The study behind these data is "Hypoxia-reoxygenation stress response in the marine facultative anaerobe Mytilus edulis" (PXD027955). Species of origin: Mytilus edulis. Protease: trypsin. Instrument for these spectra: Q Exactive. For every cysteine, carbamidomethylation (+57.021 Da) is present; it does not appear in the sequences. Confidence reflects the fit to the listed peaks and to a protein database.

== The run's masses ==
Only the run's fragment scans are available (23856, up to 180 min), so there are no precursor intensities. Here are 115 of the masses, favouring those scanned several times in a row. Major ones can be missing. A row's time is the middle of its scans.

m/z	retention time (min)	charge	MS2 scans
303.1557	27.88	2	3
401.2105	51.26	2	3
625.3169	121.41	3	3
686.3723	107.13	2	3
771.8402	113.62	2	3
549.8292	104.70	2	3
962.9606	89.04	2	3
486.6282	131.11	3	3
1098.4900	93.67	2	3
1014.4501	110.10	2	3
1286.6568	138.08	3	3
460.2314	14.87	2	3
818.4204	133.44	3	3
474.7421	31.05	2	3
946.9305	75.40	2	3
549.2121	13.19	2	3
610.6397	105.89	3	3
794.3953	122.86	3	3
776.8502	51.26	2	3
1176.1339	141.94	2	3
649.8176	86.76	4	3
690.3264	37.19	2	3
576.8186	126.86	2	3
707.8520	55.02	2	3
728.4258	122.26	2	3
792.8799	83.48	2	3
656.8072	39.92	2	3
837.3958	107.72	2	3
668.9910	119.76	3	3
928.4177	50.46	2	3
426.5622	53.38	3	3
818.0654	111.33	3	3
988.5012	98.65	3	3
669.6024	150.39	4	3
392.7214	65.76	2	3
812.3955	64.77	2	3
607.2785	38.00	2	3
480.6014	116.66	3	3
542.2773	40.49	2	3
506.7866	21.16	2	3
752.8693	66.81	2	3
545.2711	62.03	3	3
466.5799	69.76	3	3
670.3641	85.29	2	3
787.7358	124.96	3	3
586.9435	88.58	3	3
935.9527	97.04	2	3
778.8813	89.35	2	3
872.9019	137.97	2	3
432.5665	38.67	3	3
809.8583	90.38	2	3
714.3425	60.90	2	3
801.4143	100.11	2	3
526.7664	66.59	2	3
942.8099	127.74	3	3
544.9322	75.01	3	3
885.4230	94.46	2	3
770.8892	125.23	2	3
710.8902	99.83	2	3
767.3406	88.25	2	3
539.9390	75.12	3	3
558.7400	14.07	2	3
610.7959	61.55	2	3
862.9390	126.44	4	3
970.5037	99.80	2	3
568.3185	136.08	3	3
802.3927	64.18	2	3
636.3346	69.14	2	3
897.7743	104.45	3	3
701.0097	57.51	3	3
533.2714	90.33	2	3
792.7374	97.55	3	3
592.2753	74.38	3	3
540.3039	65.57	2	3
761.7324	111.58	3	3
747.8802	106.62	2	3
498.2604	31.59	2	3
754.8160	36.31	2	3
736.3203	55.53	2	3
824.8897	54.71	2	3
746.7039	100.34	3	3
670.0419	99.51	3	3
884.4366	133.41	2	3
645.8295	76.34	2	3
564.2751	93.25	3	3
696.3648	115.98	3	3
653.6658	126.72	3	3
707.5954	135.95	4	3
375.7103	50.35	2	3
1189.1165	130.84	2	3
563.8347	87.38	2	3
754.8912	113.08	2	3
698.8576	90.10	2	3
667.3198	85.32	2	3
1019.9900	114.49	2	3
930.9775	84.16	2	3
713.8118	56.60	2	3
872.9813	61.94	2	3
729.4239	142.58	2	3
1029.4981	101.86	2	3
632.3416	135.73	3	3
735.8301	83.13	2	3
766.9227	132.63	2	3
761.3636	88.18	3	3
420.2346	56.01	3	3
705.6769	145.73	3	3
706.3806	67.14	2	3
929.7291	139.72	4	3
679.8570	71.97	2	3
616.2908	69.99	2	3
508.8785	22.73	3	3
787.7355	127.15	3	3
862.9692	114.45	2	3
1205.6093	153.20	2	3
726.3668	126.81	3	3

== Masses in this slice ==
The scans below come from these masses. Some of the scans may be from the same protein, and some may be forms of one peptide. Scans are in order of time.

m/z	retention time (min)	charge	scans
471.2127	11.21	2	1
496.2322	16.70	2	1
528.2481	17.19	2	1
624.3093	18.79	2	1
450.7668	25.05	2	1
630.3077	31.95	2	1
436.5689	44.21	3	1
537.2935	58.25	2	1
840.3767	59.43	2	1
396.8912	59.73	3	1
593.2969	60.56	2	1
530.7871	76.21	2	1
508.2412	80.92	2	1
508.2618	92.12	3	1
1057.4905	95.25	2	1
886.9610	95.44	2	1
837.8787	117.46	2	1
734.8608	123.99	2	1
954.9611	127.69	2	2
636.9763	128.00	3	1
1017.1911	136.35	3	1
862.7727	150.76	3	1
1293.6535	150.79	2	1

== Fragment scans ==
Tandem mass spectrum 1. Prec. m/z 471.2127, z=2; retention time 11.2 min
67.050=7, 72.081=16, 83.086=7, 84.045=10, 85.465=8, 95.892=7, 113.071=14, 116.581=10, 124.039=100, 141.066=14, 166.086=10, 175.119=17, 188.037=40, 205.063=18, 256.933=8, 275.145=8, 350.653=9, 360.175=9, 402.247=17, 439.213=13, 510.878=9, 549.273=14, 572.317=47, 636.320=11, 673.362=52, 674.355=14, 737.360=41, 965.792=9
Candidates, best first:
- GM[Oxidation]TSM[Oxidation]GAVR | 0.99
Protein: Transgelin (MEDL_50287, A0A8S3UAI8)
Peak identities: 673.362: y7-CH4SO | 572.317: y6-CH4SO | 737.360: y7 | 205.063: b2 | 175.119: y1 | 402.247: y4 | 72.081: immonium V | 549.273: y5 | 141.066: b2-CH4SO | 439.213: parent-CH4SO^2 | 636.320: y6 | 360.175: y7-H2O^2 | 275.145: y5^2

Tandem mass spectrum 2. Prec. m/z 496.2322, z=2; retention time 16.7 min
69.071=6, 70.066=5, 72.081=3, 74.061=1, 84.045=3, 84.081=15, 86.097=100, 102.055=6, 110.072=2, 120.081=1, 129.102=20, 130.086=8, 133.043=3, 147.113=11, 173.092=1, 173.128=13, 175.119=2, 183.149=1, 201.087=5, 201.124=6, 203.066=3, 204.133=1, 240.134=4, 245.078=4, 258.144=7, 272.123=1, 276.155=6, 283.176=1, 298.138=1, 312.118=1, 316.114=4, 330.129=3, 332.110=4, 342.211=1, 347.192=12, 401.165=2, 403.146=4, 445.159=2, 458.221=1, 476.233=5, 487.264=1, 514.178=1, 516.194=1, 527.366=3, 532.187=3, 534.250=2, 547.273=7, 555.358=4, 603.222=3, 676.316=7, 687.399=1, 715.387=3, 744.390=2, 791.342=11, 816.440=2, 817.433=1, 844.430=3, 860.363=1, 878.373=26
Candidates, best first:
- ISDEAEAEK | 0.99
Protein: Major vault protein (MEDL_1285, A0A8S3PSE1)
Peak identities: 86.097: immonium L/I | 878.373: y8 | 129.102: y1-H2O | 84.081: immonium K-NH3 | 173.128: a2 | 347.192: y3 | 791.342: y7 | 147.113: y1 | 130.086: y1-NH3 | 258.144: y2-H2O | 676.316: y6 | 547.273: y5 | 276.155: y2 | 102.055: immonium E | 201.124: b2 | 201.087: int EA | 476.233: y4 | 245.078: int DE | 403.146: int SDEA | 332.110: int SDE | 316.114: int DEA | 84.045: immonium E-H2O | 203.066: int SD | 330.129: int EAE | 401.165: int EAEA | 445.159: int DEAE | 272.123: int AEA | 860.363: y8-H2O | 458.221: y4-H2O | 298.138: b3-H2O | 312.118: int EAE-H2O | 173.092: int EA-CO

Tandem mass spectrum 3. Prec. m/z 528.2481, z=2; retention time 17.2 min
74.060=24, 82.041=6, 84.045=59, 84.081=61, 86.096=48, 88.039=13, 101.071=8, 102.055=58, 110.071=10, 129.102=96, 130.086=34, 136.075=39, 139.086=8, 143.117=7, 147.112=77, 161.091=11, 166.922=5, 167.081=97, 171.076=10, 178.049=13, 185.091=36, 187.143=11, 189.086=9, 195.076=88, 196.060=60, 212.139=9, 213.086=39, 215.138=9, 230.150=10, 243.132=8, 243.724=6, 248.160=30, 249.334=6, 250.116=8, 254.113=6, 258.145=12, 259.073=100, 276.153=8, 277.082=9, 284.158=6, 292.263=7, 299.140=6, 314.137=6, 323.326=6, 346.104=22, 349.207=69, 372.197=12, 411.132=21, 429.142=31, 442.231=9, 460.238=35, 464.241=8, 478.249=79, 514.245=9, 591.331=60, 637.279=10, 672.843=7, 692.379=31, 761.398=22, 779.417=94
Candidates, best first:
- EM[Oxidation]STIETTK | 0.99
Protein: Major vault protein (MEDL_1285, A0A8S3PSE1)
Peak identities: 259.073: b2-H2O | 129.102: y1-H2O | 779.417: y7 | 478.249: y4 | 147.112: y1 | 349.207: y3 | 84.081: immonium K-NH3 | 591.331: y5 | 84.045: immonium E-H2O | 102.055: a1 | 86.096: immonium L/I | 213.086: b2-CH4SO | 460.238: y4-H2O | 130.086: y1-NH3 | 692.379: y6 | 248.160: y2 | 74.060: immonium T | 761.398: y7-H2O | 346.104: b3-H2O | 187.143: int TI-CO | 161.091: int ST-CO | 230.150: y2-H2O | 171.076: int ST-H2O | 189.086: int ST | 514.245: b5-CH4SO | 277.082: b2 | 215.138: int TI | 243.132: int IE

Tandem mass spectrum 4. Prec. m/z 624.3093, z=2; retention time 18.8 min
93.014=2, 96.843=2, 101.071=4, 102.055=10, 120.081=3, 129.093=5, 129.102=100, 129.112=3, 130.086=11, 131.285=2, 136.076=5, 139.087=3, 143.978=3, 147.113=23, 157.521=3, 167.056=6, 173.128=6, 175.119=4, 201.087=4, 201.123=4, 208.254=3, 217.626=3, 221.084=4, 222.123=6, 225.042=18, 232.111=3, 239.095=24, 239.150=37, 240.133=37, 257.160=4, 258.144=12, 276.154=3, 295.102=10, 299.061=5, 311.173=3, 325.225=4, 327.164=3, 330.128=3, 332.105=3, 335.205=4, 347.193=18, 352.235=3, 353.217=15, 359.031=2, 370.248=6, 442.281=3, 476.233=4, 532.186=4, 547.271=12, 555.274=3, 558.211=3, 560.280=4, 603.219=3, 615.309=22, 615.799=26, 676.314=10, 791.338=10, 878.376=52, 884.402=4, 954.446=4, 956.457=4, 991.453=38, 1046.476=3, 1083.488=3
Compared with scan 2, this peptide measures about 256.15 Da heavier. Shared peaks include that scan's y1, y2, y3, y4, y5, y6, y7 and y8.
Candidates, best first:
- QKISDEAEAEK | 0.99
Protein: Major vault protein (MEDL_1285, A0A8S3PSE1)
Peak identities: 129.102: y1-H2O | 878.376: y8 | 991.453: y9 | 240.133: b2-NH3 | 239.150: b2-H2O | 615.799: parent-NH3^2 | 147.113: y1 | 615.309: parent-H2O^2 | 347.193: y3 | 353.217: b3-NH3 | 547.271: y5 | 258.144: y2-H2O | 130.086: y1-NH3 | 791.338: y7 | 102.055: immonium E | 676.314: y6 | 173.128: int IS-CO | 370.248: b3 | 101.071: a1 | 201.087: int EA | 476.233: y4 | 560.280: y10^2 | 954.446: b9-H2O | 257.160: b2 | 884.402: b8-NH3 | 201.123: int IS | 1083.488: b10-H2O | 276.154: y2 | 352.235: b3-H2O | 330.128: int EAE | 555.274: b5-NH3

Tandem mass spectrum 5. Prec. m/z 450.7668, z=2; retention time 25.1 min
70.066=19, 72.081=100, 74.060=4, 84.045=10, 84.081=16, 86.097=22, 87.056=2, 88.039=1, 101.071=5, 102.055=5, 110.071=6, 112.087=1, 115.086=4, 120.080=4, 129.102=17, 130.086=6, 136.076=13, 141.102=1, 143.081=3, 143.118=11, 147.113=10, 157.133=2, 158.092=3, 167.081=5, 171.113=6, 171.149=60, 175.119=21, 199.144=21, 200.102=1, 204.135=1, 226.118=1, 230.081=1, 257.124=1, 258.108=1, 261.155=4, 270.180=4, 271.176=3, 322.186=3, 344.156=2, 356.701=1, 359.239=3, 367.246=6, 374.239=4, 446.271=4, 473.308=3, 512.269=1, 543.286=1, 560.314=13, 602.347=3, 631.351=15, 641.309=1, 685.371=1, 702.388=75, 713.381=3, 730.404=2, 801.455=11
Candidates, best first:
- VVAANSALR | 0.99
Protein: Major vault protein (MEDL_1285, A0A8S3PSE1)
Peak identities: 72.081: immonium V | 702.388: y7 | 171.149: a2 | 86.097: immonium L/I | 175.119: y1 | 199.144: b2 | 631.351: y6 | 560.314: y5 | 801.455: y8 | 143.118: int VA-CO | 171.113: int VA | 446.271: y4 | 115.086: int AA-CO | 270.180: b3 | 158.092: y1-NH3 | 271.176: y2-NH3 | 359.239: y3 | 143.081: int AA | 87.056: immonium N | 344.156: int AANS | 257.124: int AAN | 543.286: y5-NH3 | 112.087: immonium R-NH3

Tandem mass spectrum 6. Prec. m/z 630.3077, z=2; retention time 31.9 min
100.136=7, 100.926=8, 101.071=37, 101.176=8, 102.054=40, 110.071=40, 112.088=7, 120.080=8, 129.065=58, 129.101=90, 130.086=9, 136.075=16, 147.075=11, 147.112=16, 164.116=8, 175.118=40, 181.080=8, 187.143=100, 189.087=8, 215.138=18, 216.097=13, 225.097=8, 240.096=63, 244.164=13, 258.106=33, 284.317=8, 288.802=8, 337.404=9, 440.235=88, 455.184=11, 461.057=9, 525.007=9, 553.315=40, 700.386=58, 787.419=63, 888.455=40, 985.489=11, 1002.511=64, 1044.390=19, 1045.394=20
Candidates, best first:
- EQNTSFIGHAR | 0.99
Protein: SLC39A10 (MEDL_49934, A0A8S3TVC5)
Peak identities: 440.235: y4 | 1002.511: y9 | 787.419: y7 | 240.096: b2-H2O | 700.386: y6 | 110.071: immonium H | 175.118: y1 | 553.315: y5 | 888.455: y8 | 102.054: a1 | 101.071: immonium Q | 258.106: b2 | 216.097: int NT | 455.184: b4-H2O | 985.489: y9-NH3 | 120.080: immonium F | 189.087: int TS | 112.088: immonium R-NH3

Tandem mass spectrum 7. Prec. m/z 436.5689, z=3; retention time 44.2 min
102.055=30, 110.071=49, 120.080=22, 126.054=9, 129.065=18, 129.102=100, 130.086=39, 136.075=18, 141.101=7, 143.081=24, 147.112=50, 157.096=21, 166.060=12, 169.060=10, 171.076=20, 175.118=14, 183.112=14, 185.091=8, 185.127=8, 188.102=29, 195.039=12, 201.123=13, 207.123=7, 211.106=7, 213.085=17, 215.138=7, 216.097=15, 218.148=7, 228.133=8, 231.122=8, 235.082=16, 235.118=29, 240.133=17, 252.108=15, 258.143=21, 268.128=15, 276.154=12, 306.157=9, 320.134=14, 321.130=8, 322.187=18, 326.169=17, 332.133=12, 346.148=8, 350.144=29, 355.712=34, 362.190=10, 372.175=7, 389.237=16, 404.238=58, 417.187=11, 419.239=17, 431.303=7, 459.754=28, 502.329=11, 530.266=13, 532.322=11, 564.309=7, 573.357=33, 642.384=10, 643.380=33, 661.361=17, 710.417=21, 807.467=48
Candidates, best first:
- NTGVEPHAILEK | 0.99
Protein: Heat shock protein 60 (MEDL_10529, A0A8S3QF81)
Peak identities: 129.102: y1-H2O | 404.238: y7^2 | 147.112: y1 | 110.071: immonium H | 807.467: y7 | 130.086: y1-NH3 | 355.712: y6^2 | 573.357: y5 | 102.055: immonium E | 188.102: a2 | 459.754: y8-H2O^2 | 258.143: y2-H2O | 710.417: y6 | 322.187: int HAI | 419.239: int PHAI | 661.361: int PHAILE | 326.169: int VEP | 389.237: y3 | 216.097: b2 | 276.154: y2 | 532.322: int PHAIL

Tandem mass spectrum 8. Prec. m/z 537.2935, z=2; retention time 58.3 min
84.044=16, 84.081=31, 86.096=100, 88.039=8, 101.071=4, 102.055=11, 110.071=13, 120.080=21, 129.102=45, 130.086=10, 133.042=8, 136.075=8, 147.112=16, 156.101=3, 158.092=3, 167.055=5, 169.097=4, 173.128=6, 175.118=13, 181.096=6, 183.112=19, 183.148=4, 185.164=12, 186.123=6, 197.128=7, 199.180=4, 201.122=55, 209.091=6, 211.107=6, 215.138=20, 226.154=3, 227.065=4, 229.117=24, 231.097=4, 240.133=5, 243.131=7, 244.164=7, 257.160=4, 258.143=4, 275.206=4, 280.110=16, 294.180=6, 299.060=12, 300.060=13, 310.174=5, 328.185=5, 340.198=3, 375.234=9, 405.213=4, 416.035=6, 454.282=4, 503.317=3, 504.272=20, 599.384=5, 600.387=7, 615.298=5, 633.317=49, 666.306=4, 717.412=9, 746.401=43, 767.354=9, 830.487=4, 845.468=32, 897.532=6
Candidates, best first:
- EVVIEETVR | 0.99
Protein: Major vault protein (MEDL_1285, A0A8S3PSE1)
Peak identities: 86.096: immonium L/I | 201.122: a2 | 633.317: y5 | 746.401: y6 | 845.468: y7 | 229.117: b2 | 215.138: int IE-CO | 504.272: y4 | 84.044: immonium E-H2O | 175.118: y1 | 102.055: a1 | 375.234: y3 | 243.131: int IE | 211.107: b2-H2O | 310.174: b3-H2O | 328.185: b3 | 257.160: y2-NH3 | 231.097: int ET | 158.092: y1-NH3

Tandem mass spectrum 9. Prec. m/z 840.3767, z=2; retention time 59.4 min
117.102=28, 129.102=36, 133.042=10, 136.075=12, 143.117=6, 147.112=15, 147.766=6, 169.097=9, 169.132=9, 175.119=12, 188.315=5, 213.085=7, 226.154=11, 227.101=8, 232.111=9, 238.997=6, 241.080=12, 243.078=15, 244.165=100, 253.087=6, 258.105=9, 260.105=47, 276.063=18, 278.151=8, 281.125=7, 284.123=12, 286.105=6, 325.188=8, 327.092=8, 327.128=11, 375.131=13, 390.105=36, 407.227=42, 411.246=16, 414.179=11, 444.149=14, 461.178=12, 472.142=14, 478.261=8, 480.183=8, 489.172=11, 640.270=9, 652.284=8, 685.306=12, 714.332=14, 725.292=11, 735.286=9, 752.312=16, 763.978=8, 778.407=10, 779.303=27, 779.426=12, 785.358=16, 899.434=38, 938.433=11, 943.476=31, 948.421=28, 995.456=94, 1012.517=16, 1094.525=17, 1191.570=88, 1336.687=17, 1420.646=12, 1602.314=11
Candidates, best first:
- VCDNPVGCSNVAYPK | 0.99
Protein: SLC5A11 (MEDL_37269, A0A8S3SZE4)
Peak identities: 244.165: y2 | 995.456: y9 | 1191.570: y11 | 260.105: b2 | 407.227: y3 | 129.102: y1-H2O | 390.105: int CDN | 276.063: int CD | 1094.525: y10 | 147.112: y1 | 472.142: b4-NH3 | 375.131: b3 | 461.178: a4 | 136.075: immonium Y | 1420.646: y13 | 489.172: b4 | 327.128: int DNP | 938.433: y8 | 414.179: int PVGC | 226.154: y2-H2O | 725.292: b7-NH3 | 778.407: y7 | 133.042: immonium C(cam) | 232.111: a2 | 478.261: y4

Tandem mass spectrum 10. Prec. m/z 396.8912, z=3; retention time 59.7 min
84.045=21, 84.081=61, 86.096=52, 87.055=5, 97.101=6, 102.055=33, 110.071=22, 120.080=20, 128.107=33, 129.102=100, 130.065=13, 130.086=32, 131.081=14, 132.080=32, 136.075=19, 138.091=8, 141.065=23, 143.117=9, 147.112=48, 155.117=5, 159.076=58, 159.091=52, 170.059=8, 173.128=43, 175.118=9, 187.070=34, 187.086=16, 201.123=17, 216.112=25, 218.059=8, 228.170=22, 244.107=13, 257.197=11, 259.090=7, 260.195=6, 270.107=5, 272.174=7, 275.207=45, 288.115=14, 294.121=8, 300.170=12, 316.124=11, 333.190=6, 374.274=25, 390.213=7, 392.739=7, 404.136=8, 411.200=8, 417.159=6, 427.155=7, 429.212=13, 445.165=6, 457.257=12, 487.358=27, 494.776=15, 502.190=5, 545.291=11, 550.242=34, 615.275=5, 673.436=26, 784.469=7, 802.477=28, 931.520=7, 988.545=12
Candidates, best first:
- VTGEEWLVKK | 0.99
Protein: Major vault protein (MEDL_1285, A0A8S3PSE1)
Peak identities: 129.102: y1-H2O | 84.081: immonium K-NH3 | 86.096: immonium L/I | 159.091: immonium W | 147.112: y1 | 275.207: y2 | 173.128: a2 | 102.055: immonium E | 130.086: y1-NH3 | 802.477: y6 | 487.358: y4 | 673.436: y5 | 374.274: y3 | 84.045: immonium E-H2O | 201.123: b2 | 494.776: y8^2 | 288.115: int TGE | 429.212: int EWL | 988.545: y8 | 457.257: y7-H2O^2 | 257.197: y2-H2O | 411.200: int EWL-H2O | 392.739: y6-H2O^2 | 931.520: y7 | 784.469: y6-H2O | 417.159: int TGEE | 502.190: int GEEW | 270.107: int TGE-H2O

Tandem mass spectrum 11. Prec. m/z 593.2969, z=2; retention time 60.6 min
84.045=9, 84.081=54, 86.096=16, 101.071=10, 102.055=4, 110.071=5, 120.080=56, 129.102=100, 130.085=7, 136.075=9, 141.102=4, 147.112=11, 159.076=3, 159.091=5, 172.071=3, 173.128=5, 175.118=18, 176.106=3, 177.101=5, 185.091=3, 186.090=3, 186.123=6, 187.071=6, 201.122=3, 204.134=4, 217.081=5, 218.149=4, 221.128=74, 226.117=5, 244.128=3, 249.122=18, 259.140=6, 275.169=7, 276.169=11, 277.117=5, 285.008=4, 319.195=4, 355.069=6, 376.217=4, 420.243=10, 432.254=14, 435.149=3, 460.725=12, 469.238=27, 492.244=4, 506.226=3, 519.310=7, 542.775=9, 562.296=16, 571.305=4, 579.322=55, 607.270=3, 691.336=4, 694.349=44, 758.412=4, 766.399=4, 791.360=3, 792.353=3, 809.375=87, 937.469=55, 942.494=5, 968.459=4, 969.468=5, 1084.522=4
Candidates, best first:
- TFKDDFGVTR | 0.99
Protein: Major vault protein (MEDL_1285, A0A8S3PSE1)
Peak identities: 809.375: y7 | 221.128: a2 | 120.080: immonium F | 579.322: y5 | 937.469: y8 | 84.081: immonium K-NH3 | 694.349: y6 | 469.238: y8^2 | 175.118: y1 | 249.122: b2 | 562.296: y5-NH3 | 432.254: y4 | 460.725: y8-NH3^2 | 276.169: y2 | 542.775: y9^2 | 259.140: y2-NH3 | 173.128: int VT-CO | 492.244: b4 | 435.149: int DDFG | 506.226: int FKDD | 201.122: int VT | 607.270: b5 | 792.353: y7-NH3 | 244.128: int KD | 791.360: y7-H2O

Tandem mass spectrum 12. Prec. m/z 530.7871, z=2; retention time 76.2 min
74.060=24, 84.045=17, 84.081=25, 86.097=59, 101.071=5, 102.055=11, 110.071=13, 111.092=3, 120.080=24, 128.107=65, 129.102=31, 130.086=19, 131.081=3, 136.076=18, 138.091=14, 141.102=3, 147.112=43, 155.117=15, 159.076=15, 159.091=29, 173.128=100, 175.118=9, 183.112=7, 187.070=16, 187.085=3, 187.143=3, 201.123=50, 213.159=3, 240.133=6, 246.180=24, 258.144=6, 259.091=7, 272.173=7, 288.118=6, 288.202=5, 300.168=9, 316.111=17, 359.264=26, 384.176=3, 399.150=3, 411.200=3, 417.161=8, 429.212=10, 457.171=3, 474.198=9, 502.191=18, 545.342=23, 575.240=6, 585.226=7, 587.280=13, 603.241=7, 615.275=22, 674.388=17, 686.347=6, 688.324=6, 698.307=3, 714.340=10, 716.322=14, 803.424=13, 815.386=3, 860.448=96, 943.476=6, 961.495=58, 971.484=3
Relative to scan 10, this peptide measures about 128.09 Da lighter. The peaks in common include scan 10's b2 and y1. Moved by the same mass: that scan's y3 to 246.180 (y2 here), y4 to 359.264 (y3 here), y5 to 545.342 (y4 here), y6 to 674.388 (y5 here), y7 to 803.424 (y6 here).
Candidates, best first:
- VTGEEWLVK | 0.99
Protein: Major vault protein (MEDL_1285, A0A8S3PSE1)
Peak identities: 173.128: a2 | 860.448: y7 | 86.097: immonium L/I | 961.495: y8 | 201.123: b2 | 147.112: y1 | 129.102: y1-H2O | 159.091: immonium W | 359.264: y3 | 84.081: immonium K-NH3 | 74.060: immonium T | 246.180: y2 | 545.342: y4 | 130.086: y1-NH3 | 502.191: int GEEW | 84.045: immonium E-H2O | 316.111: int GEE | 674.388: y5 | 187.070: int GE | 159.076: int TG | 803.424: y6 | 102.055: immonium E | 429.212: int EWL | 300.168: int WL | 417.161: int TGEE | 272.173: int WL-CO | 259.091: int EE | 183.112: b2-H2O | 288.118: int TGE | 240.133: b3-H2O | 943.476: y8-H2O | 258.144: b3 | 815.386: b7 | 213.159: int LV | 411.200: int EWL-H2O | 131.081: int TG-CO

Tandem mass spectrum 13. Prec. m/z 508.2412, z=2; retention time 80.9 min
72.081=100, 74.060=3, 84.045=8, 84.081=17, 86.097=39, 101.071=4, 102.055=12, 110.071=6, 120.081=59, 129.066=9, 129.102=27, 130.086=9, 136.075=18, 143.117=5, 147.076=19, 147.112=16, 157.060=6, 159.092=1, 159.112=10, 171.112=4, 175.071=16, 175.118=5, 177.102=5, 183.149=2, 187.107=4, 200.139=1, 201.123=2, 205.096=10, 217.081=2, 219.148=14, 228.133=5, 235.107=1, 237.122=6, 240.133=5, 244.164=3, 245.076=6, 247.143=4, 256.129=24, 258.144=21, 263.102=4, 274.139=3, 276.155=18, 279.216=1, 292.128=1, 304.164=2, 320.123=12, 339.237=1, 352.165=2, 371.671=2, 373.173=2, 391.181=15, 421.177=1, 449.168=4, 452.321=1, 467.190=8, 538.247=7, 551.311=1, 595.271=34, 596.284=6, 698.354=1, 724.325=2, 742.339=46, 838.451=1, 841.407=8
Candidates, best first:
- SSVFGFDEK | 0.99
Protein: a variant or close relative of Major vault protein (MEDL_1285, A0A8S3PSE1)
Peak identities: 72.081: immonium V | 120.081: immonium F | 742.339: y6 | 595.271: y5 | 129.102: y1-H2O | 256.129: b3-H2O | 258.144: y2-H2O | 147.076: a2 | 276.155: y2 | 84.081: immonium K-NH3 | 175.071: b2 | 147.112: y1 | 391.181: y3 | 219.148: int VF-CO | 102.055: immonium E | 320.123: int GFD | 205.096: int FG | 159.112: int SV-CO | 130.086: y1-NH3 | 84.045: immonium E-H2O | 841.407: y7 | 467.190: int FGFD | 538.247: y4 | 157.060: b2-H2O | 245.076: int DE | 177.102: int FG-CO | 263.102: int FD | 187.107: int SV | 449.168: int GFDE | 247.143: int VF | 274.139: b3 | 217.081: int DE-CO | 371.671: y6^2 | 724.325: y6-H2O | 352.165: int FGF | 373.173: y3-H2O | 304.164: int VFG | 235.107: int FD-CO

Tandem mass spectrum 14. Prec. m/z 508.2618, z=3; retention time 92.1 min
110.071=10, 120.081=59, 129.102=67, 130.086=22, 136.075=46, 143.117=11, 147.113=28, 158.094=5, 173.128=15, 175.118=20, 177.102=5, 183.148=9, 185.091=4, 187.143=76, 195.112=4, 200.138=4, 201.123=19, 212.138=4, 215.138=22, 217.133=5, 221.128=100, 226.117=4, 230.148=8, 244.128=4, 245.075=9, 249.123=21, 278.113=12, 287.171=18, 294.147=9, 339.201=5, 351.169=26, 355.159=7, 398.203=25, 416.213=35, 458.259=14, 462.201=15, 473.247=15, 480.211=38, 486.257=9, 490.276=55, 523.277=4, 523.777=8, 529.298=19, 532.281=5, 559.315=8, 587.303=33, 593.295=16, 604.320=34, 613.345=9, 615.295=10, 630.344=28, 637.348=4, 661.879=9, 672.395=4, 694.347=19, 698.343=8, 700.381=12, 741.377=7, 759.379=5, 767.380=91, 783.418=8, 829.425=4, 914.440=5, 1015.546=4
Candidates, best first:
- TLKDELETIEGM[Oxidation]K | 0.99
Protein: Heat shock protein 60 (MEDL_10529, A0A8S3QF81)
Peak identities: 187.143: a2 | 129.102: y1-H2O | 480.211: y4 | 416.213: y4-CH4SO | 587.303: b5 | 630.344: y6-CH4SO | 147.113: y1 | 351.169: y3 | 130.086: y1-NH3 | 215.138: b2 | 529.298: y5-CH4SO | 694.347: y6 | 287.171: y3-CH4SO | 593.295: y5 | 462.201: y4-H2O | 458.259: b4 | 700.381: b6 | 294.147: y2 | 486.257: int LKDE | 230.148: y2-CH4SO | 829.425: b7 | 672.395: a6

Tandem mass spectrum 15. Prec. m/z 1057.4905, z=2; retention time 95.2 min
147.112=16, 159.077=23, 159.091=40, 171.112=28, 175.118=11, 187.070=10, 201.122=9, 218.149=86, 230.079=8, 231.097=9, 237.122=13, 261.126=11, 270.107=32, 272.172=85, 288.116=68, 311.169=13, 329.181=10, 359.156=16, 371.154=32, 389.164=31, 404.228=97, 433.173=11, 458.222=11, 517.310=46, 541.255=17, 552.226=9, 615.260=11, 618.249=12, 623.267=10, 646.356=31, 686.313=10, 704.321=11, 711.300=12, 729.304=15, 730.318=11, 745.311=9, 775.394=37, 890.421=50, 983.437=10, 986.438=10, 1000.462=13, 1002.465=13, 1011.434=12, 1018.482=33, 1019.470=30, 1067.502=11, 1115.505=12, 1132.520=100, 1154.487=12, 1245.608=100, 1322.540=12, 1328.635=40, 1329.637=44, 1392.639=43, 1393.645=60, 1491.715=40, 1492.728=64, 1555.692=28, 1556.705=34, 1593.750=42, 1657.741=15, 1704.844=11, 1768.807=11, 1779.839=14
Candidates, best first:
- AVTGETYM[Oxidation]LNQDEELWAK | 0.99
Protein: Major vault protein (MEDL_1285, A0A8S3PSE1)
Peak identities: 1245.608: y10 | 1132.520: y9 | 404.228: y3 | 218.149: y2 | 288.116: int TGE | 1393.645: y11 13C | 890.421: y7 | 517.310: y4 | 1329.637: y11-CH4SO 13C | 1392.639: y11 | 159.091: immonium W | 1328.635: y11-CH4SO | 775.394: y6 | 1556.705: y12 13C | 1018.482: y8 | 270.107: int TGE-H2O | 646.356: y5 | 389.164: int TGET | 1555.692: y12 | 171.112: b2 | 159.077: int TG | 541.255: b6-H2O | 147.112: y1 | 1000.462: y8-H2O | 311.169: b4-H2O | 1322.540: b12-NH3 | 704.321: b7-H2O | 458.222: b5 | 261.126: int M[Oxidation]L | 329.181: b4 | 187.070: int GE | 201.122: y2-NH3 | 231.097: int ET

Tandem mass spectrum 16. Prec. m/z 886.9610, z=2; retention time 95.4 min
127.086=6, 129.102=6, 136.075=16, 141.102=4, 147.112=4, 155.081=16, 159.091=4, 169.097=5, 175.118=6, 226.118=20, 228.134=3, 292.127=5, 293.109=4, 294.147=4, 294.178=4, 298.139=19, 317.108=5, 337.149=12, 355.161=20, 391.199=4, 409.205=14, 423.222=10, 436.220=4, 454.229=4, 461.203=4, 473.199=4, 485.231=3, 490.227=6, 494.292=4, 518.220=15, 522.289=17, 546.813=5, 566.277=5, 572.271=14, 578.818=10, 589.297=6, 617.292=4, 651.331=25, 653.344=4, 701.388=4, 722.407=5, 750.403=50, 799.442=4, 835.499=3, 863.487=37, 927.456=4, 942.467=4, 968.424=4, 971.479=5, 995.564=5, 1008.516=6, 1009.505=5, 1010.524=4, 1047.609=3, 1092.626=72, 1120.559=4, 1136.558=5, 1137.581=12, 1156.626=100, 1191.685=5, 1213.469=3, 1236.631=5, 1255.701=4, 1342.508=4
Candidates, best first:
- GPAEYVPPVEVEVIM[Oxidation]K | 0.90
Protein: Major vault protein (MEDL_1285, A0A8S3PSE1)
Peak identities: 1156.626: y10 | 1092.626: y10-CH4SO | 651.331: int PPVEVE | 226.118: b3 | 355.161: b4 | 298.139: int PAE | 522.289: int PPVEV | 136.075: immonium Y | 155.081: b2 | 518.220: b5 | 337.149: b4-H2O | 578.818: y10^2 | 423.222: int PPVE | 127.086: a2 | 490.227: a5 | 589.297: a6 | 129.102: y1-H2O | 546.813: y10-CH4SO^2 | 1255.701: y11 | 461.203: int PAEY | 294.147: y2 | 617.292: b6 | 1120.559: b11-H2O | 147.112: y1 | 653.344: int PVEVEV | 294.178: int VPP

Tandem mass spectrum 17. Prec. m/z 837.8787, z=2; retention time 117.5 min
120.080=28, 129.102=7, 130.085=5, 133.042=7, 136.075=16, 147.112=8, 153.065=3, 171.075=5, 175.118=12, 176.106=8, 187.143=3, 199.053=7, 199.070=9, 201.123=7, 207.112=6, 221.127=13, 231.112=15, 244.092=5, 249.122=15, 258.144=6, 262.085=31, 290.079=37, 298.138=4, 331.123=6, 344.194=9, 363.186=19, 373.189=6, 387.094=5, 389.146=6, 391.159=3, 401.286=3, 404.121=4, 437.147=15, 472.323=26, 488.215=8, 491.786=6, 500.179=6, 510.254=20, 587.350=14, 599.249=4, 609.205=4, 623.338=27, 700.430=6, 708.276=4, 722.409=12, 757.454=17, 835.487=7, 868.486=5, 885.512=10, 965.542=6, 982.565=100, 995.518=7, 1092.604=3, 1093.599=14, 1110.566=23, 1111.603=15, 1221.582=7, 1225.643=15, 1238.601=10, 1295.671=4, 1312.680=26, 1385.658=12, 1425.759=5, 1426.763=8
Candidates, best first:
- CEFQDCLVLFSEK | 0.99
Protein: Heat shock protein 60 (MEDL_10529, A0A8S3QF81)
Peak identities: 290.079: b2 | 262.085: a2 | 120.080: immonium F | 623.338: y5 | 510.254: y4 | 363.186: y3 | 437.147: b3 | 722.409: y6 | 1238.601: y10 | 147.112: y1 | 488.215: int DCLV | 129.102: y1-H2O | 1221.582: y10-NH3 | 995.518: y8 | 133.042: a1 | 835.487: y7 | 258.144: y2-H2O | 389.146: int DCL | 373.189: int CLV | 130.085: y1-NH3 | 404.121: int QDC | 391.159: int FQD

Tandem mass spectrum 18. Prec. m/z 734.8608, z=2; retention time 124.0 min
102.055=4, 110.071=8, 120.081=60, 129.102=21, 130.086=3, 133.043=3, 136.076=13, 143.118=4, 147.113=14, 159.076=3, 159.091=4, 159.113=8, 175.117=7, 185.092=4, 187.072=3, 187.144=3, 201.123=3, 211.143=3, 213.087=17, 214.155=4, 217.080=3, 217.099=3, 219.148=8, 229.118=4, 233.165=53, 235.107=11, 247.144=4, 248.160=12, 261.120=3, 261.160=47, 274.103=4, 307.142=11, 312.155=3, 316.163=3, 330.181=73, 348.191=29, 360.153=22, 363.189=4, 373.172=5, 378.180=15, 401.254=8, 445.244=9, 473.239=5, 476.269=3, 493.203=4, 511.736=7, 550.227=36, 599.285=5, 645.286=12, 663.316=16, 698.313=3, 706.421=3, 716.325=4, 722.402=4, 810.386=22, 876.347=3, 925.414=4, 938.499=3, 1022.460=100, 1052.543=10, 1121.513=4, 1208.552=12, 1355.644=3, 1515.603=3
Candidates, best first: no peptide assigned

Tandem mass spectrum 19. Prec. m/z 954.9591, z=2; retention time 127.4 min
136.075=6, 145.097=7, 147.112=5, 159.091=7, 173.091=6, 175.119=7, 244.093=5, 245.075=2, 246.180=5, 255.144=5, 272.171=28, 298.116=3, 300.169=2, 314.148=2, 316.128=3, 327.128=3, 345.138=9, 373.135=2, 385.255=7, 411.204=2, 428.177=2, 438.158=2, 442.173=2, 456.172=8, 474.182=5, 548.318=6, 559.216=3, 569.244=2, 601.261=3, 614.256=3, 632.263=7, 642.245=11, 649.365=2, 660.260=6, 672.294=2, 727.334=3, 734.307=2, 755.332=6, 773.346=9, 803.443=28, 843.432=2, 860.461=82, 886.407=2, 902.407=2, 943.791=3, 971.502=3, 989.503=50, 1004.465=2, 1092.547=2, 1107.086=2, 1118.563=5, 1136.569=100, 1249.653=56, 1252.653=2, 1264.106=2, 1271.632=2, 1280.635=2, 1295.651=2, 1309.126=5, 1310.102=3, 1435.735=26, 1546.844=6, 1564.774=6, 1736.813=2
Candidates, best first:
- TAGDEWLFEGPGTYIPR | 0.99
Protein: Major vault protein (MEDL_1285, A0A8S3PSE1)
Peak identities: 1136.569: y10 | 860.461: y8 | 1249.653: y11 | 989.503: y9 | 272.171: y2 | 803.443: y7 | 1435.735: y12 | 642.245: b6-H2O | 773.346: b7 | 345.138: b4 | 456.172: b5-H2O | 159.091: immonium W | 385.255: y3 | 632.263: a6 | 175.119: y1 | 145.097: a2 | 755.332: b7-H2O | 173.091: b2 | 1564.774: y13 | 548.318: y4 | 660.260: b6 | 136.075: immonium Y | 474.182: b5 | 255.144: y2-NH3 | 1118.563: y10-H2O | 244.093: int AGD | 327.128: b4-H2O | 316.128: int EW | 298.116: int EW-H2O | 902.407: b8-H2O | 245.075: int DE | 843.432: y8-NH3 | 373.135: int AGDE | 1736.813: y15 | 649.365: y5 | 300.169: int WL

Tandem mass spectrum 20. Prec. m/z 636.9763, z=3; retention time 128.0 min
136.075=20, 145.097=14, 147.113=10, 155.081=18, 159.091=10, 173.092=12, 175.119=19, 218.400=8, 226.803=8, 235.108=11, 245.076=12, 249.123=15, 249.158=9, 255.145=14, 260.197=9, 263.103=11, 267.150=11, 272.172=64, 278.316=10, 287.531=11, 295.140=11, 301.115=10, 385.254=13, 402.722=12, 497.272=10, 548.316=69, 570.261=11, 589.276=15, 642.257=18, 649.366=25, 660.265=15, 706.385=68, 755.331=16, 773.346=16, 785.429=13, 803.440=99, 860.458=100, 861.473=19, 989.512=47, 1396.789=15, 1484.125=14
Same neutral mass as scan 19, in a different charge state. Recurring here: scan 19's y1, y2, y3, y4, y5, y7, y8 and y9.
Candidates, best first:
- TAGDEWLFEGPGTYIPR | 0.99
Protein: Major vault protein (MEDL_1285, A0A8S3PSE1)
Peak identities: 860.458: y8 | 803.440: y7 | 548.316: y4 | 706.385: y6 | 272.172: y2 | 989.512: y9 | 649.366: y5 | 136.075: immonium Y | 175.119: y1 | 155.081: b2-H2O | 642.257: b6-H2O | 755.331: b7-H2O | 773.346: b7 | 660.265: b6 | 255.145: y2-NH3 | 145.097: a2 | 385.254: y3 | 785.429: y7-H2O | 245.076: int DE | 173.092: b2 | 159.091: immonium W

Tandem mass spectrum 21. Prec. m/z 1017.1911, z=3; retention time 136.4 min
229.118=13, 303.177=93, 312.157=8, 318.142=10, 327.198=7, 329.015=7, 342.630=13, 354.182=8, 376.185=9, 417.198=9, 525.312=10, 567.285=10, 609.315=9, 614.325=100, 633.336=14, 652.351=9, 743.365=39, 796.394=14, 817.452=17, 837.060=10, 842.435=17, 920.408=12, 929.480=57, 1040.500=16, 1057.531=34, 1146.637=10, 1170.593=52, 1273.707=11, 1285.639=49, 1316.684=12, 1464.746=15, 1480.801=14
Candidates, best first:
- EVFKFPQNNLVFTSIDIQSVEPVDQR | 0.90
Protein: Major vault protein (MEDL_1285, A0A8S3PSE1)
Peak identities: 614.325: y5 | 303.177: y2 | 929.480: y8 | 1170.593: y10 | 1285.639: y11 | 743.365: y6 | 1057.531: y9 | 842.435: y7 | 1040.500: y9-NH3 | 633.336: b5-H2O | 229.118: b2 | 1316.684: b11 | 567.285: int PQNNL | 609.315: b10^2 | 417.198: int TSID | 376.185: b3 | 312.157: int PVD

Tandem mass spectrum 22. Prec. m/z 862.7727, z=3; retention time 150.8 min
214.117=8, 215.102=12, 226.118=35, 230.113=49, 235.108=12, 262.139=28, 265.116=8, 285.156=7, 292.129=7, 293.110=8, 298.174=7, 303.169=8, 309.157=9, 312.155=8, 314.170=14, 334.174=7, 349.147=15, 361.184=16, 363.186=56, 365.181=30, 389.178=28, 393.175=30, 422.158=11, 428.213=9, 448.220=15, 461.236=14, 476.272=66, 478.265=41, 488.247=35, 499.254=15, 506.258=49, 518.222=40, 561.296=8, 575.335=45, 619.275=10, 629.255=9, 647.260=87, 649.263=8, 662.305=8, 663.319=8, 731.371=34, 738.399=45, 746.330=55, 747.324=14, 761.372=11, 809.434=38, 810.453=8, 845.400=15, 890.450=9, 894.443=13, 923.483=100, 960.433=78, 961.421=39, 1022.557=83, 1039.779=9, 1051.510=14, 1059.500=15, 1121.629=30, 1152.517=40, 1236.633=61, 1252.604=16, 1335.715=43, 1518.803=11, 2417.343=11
Candidates, best first:
- TGAYLPGAYEEVVDVVNAYVLTDK | 0.99
Protein: Major vault protein (MEDL_1285, A0A8S3PSE1)
Peak identities: 923.483: y8 | 647.260: int PGAYEE | 1022.557: y9 | 476.272: y4 | 1236.633: y11 | 363.186: y3 | 506.258: b5 | 230.113: b3 | 738.399: y6 | 575.335: y5 | 1335.715: y12 | 478.265: a5 | 518.222: int PGAYE | 1152.517: b11 | 809.434: y7 | 226.118: int PGA | 488.247: b5-H2O | 731.371: b8 | 1121.629: y10 | 393.175: b4 | 365.181: a4 | 389.178: int PGAY | 262.139: y2 | 349.147: int NAY | 448.220: int VNAY | 314.170: int VVD | 894.443: b9 | 215.102: int VD | 235.108: int AY | 422.158: int YEE | 428.213: int DVVN | 214.117: int VN | 293.110: int YE | 265.116: int YE-CO | 334.174: int AYV | 285.156: int VNA | 292.129: int GAY

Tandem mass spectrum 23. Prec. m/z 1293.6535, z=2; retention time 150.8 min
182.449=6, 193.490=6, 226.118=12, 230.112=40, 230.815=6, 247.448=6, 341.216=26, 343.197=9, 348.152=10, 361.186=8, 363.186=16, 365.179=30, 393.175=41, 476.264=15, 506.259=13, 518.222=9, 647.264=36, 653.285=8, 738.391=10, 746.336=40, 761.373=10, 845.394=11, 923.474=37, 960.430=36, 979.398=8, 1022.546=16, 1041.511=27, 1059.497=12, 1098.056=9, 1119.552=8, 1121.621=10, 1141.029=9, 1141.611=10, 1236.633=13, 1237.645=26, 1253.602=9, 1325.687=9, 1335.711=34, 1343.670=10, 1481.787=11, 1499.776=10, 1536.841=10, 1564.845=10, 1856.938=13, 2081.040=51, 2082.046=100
Same neutral mass as scan 22, at another charge and at about the same time. Recurring here: scan 22's y3, y4, y6, y8, y9, y10, y11 and y12.
Candidates, best first:
- TGAYLPGAYEEVVDVVNAYVLTDK | 0.90
Protein: Major vault protein (MEDL_1285, A0A8S3PSE1)
Peak identities: 2082.046: y19 13C | 2081.040: y19 | 393.175: b4 | 230.112: b3 | 923.474: y8 | 647.264: int PGAYEE | 1335.711: y12 | 365.179: a4 | 1022.546: y9 | 363.186: y3 | 476.264: y4 | 506.259: b5 | 1236.633: y11 | 226.118: int PGA | 738.391: y6 | 1121.621: y10 | 518.222: int PGAYE

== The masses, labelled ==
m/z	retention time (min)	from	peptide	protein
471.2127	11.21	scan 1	GM[Oxidation]TSM[Oxidation]GAVR	Transgelin (A0A8S3UAI8)
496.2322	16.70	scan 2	ISDEAEAEK	Major vault protein (A0A8S3PSE1)
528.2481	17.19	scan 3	EM[Oxidation]STIETTK	Major vault protein (A0A8S3PSE1)
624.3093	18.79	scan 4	QKISDEAEAEK	Major vault protein (A0A8S3PSE1)
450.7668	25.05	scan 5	VVAANSALR	Major vault protein (A0A8S3PSE1)
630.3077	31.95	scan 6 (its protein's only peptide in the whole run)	EQNTSFIGHAR	SLC39A10 (A0A8S3TVC5) (rests on one peptide)
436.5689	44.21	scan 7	NTGVEPHAILEK	Heat shock protein 60 (A0A8S3QF81)
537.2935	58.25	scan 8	EVVIEETVR	Major vault protein (A0A8S3PSE1)
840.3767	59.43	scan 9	VCDNPVGCSNVAYPK	SLC5A11 (A0A8S3SZE4)
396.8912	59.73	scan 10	VTGEEWLVKK	Major vault protein (A0A8S3PSE1)
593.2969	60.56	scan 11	TFKDDFGVTR	Major vault protein (A0A8S3PSE1)
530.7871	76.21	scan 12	VTGEEWLVK	Major vault protein (A0A8S3PSE1)
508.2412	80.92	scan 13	SSVFGFDEK	a variant or close relative of Major vault protein (A0A8S3PSE1)
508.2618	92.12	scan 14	TLKDELETIEGM[Oxidation]K	Heat shock protein 60 (A0A8S3QF81)
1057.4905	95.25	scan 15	AVTGETYM[Oxidation]LNQDEELWAK	Major vault protein (A0A8S3PSE1)
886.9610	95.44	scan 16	GPAEYVPPVEVEVIM[Oxidation]K	Major vault protein (A0A8S3PSE1)
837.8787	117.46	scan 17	CEFQDCLVLFSEK	Heat shock protein 60 (A0A8S3QF81)
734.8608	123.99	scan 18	unlabelled	-
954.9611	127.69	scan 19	TAGDEWLFEGPGTYIPR	Major vault protein (A0A8S3PSE1)
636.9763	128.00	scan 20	TAGDEWLFEGPGTYIPR	Major vault protein (A0A8S3PSE1)
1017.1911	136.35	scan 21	EVFKFPQNNLVFTSIDIQSVEPVDQR	Major vault protein (A0A8S3PSE1)
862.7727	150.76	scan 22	TGAYLPGAYEEVVDVVNAYVLTDK	Major vault protein (A0A8S3PSE1)
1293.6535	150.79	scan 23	TGAYLPGAYEEVVDVVNAYVLTDK	Major vault protein (A0A8S3PSE1)

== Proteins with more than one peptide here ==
- Scans 2, 3, 4, 5, 8, 10, 11, 12, 13, 15, 16, 19, 20, 21, 22 and 23: 14 peptides of Major vault protein (MEDL_1285, A0A8S3PSE1) or of its close relatives.
- Scans 7, 14 and 17: 3 peptides of Heat shock protein 60 (MEDL_10529, A0A8S3QF81). These scans cover residues 229-241, 260-272 and 505-516 of its 602 residues.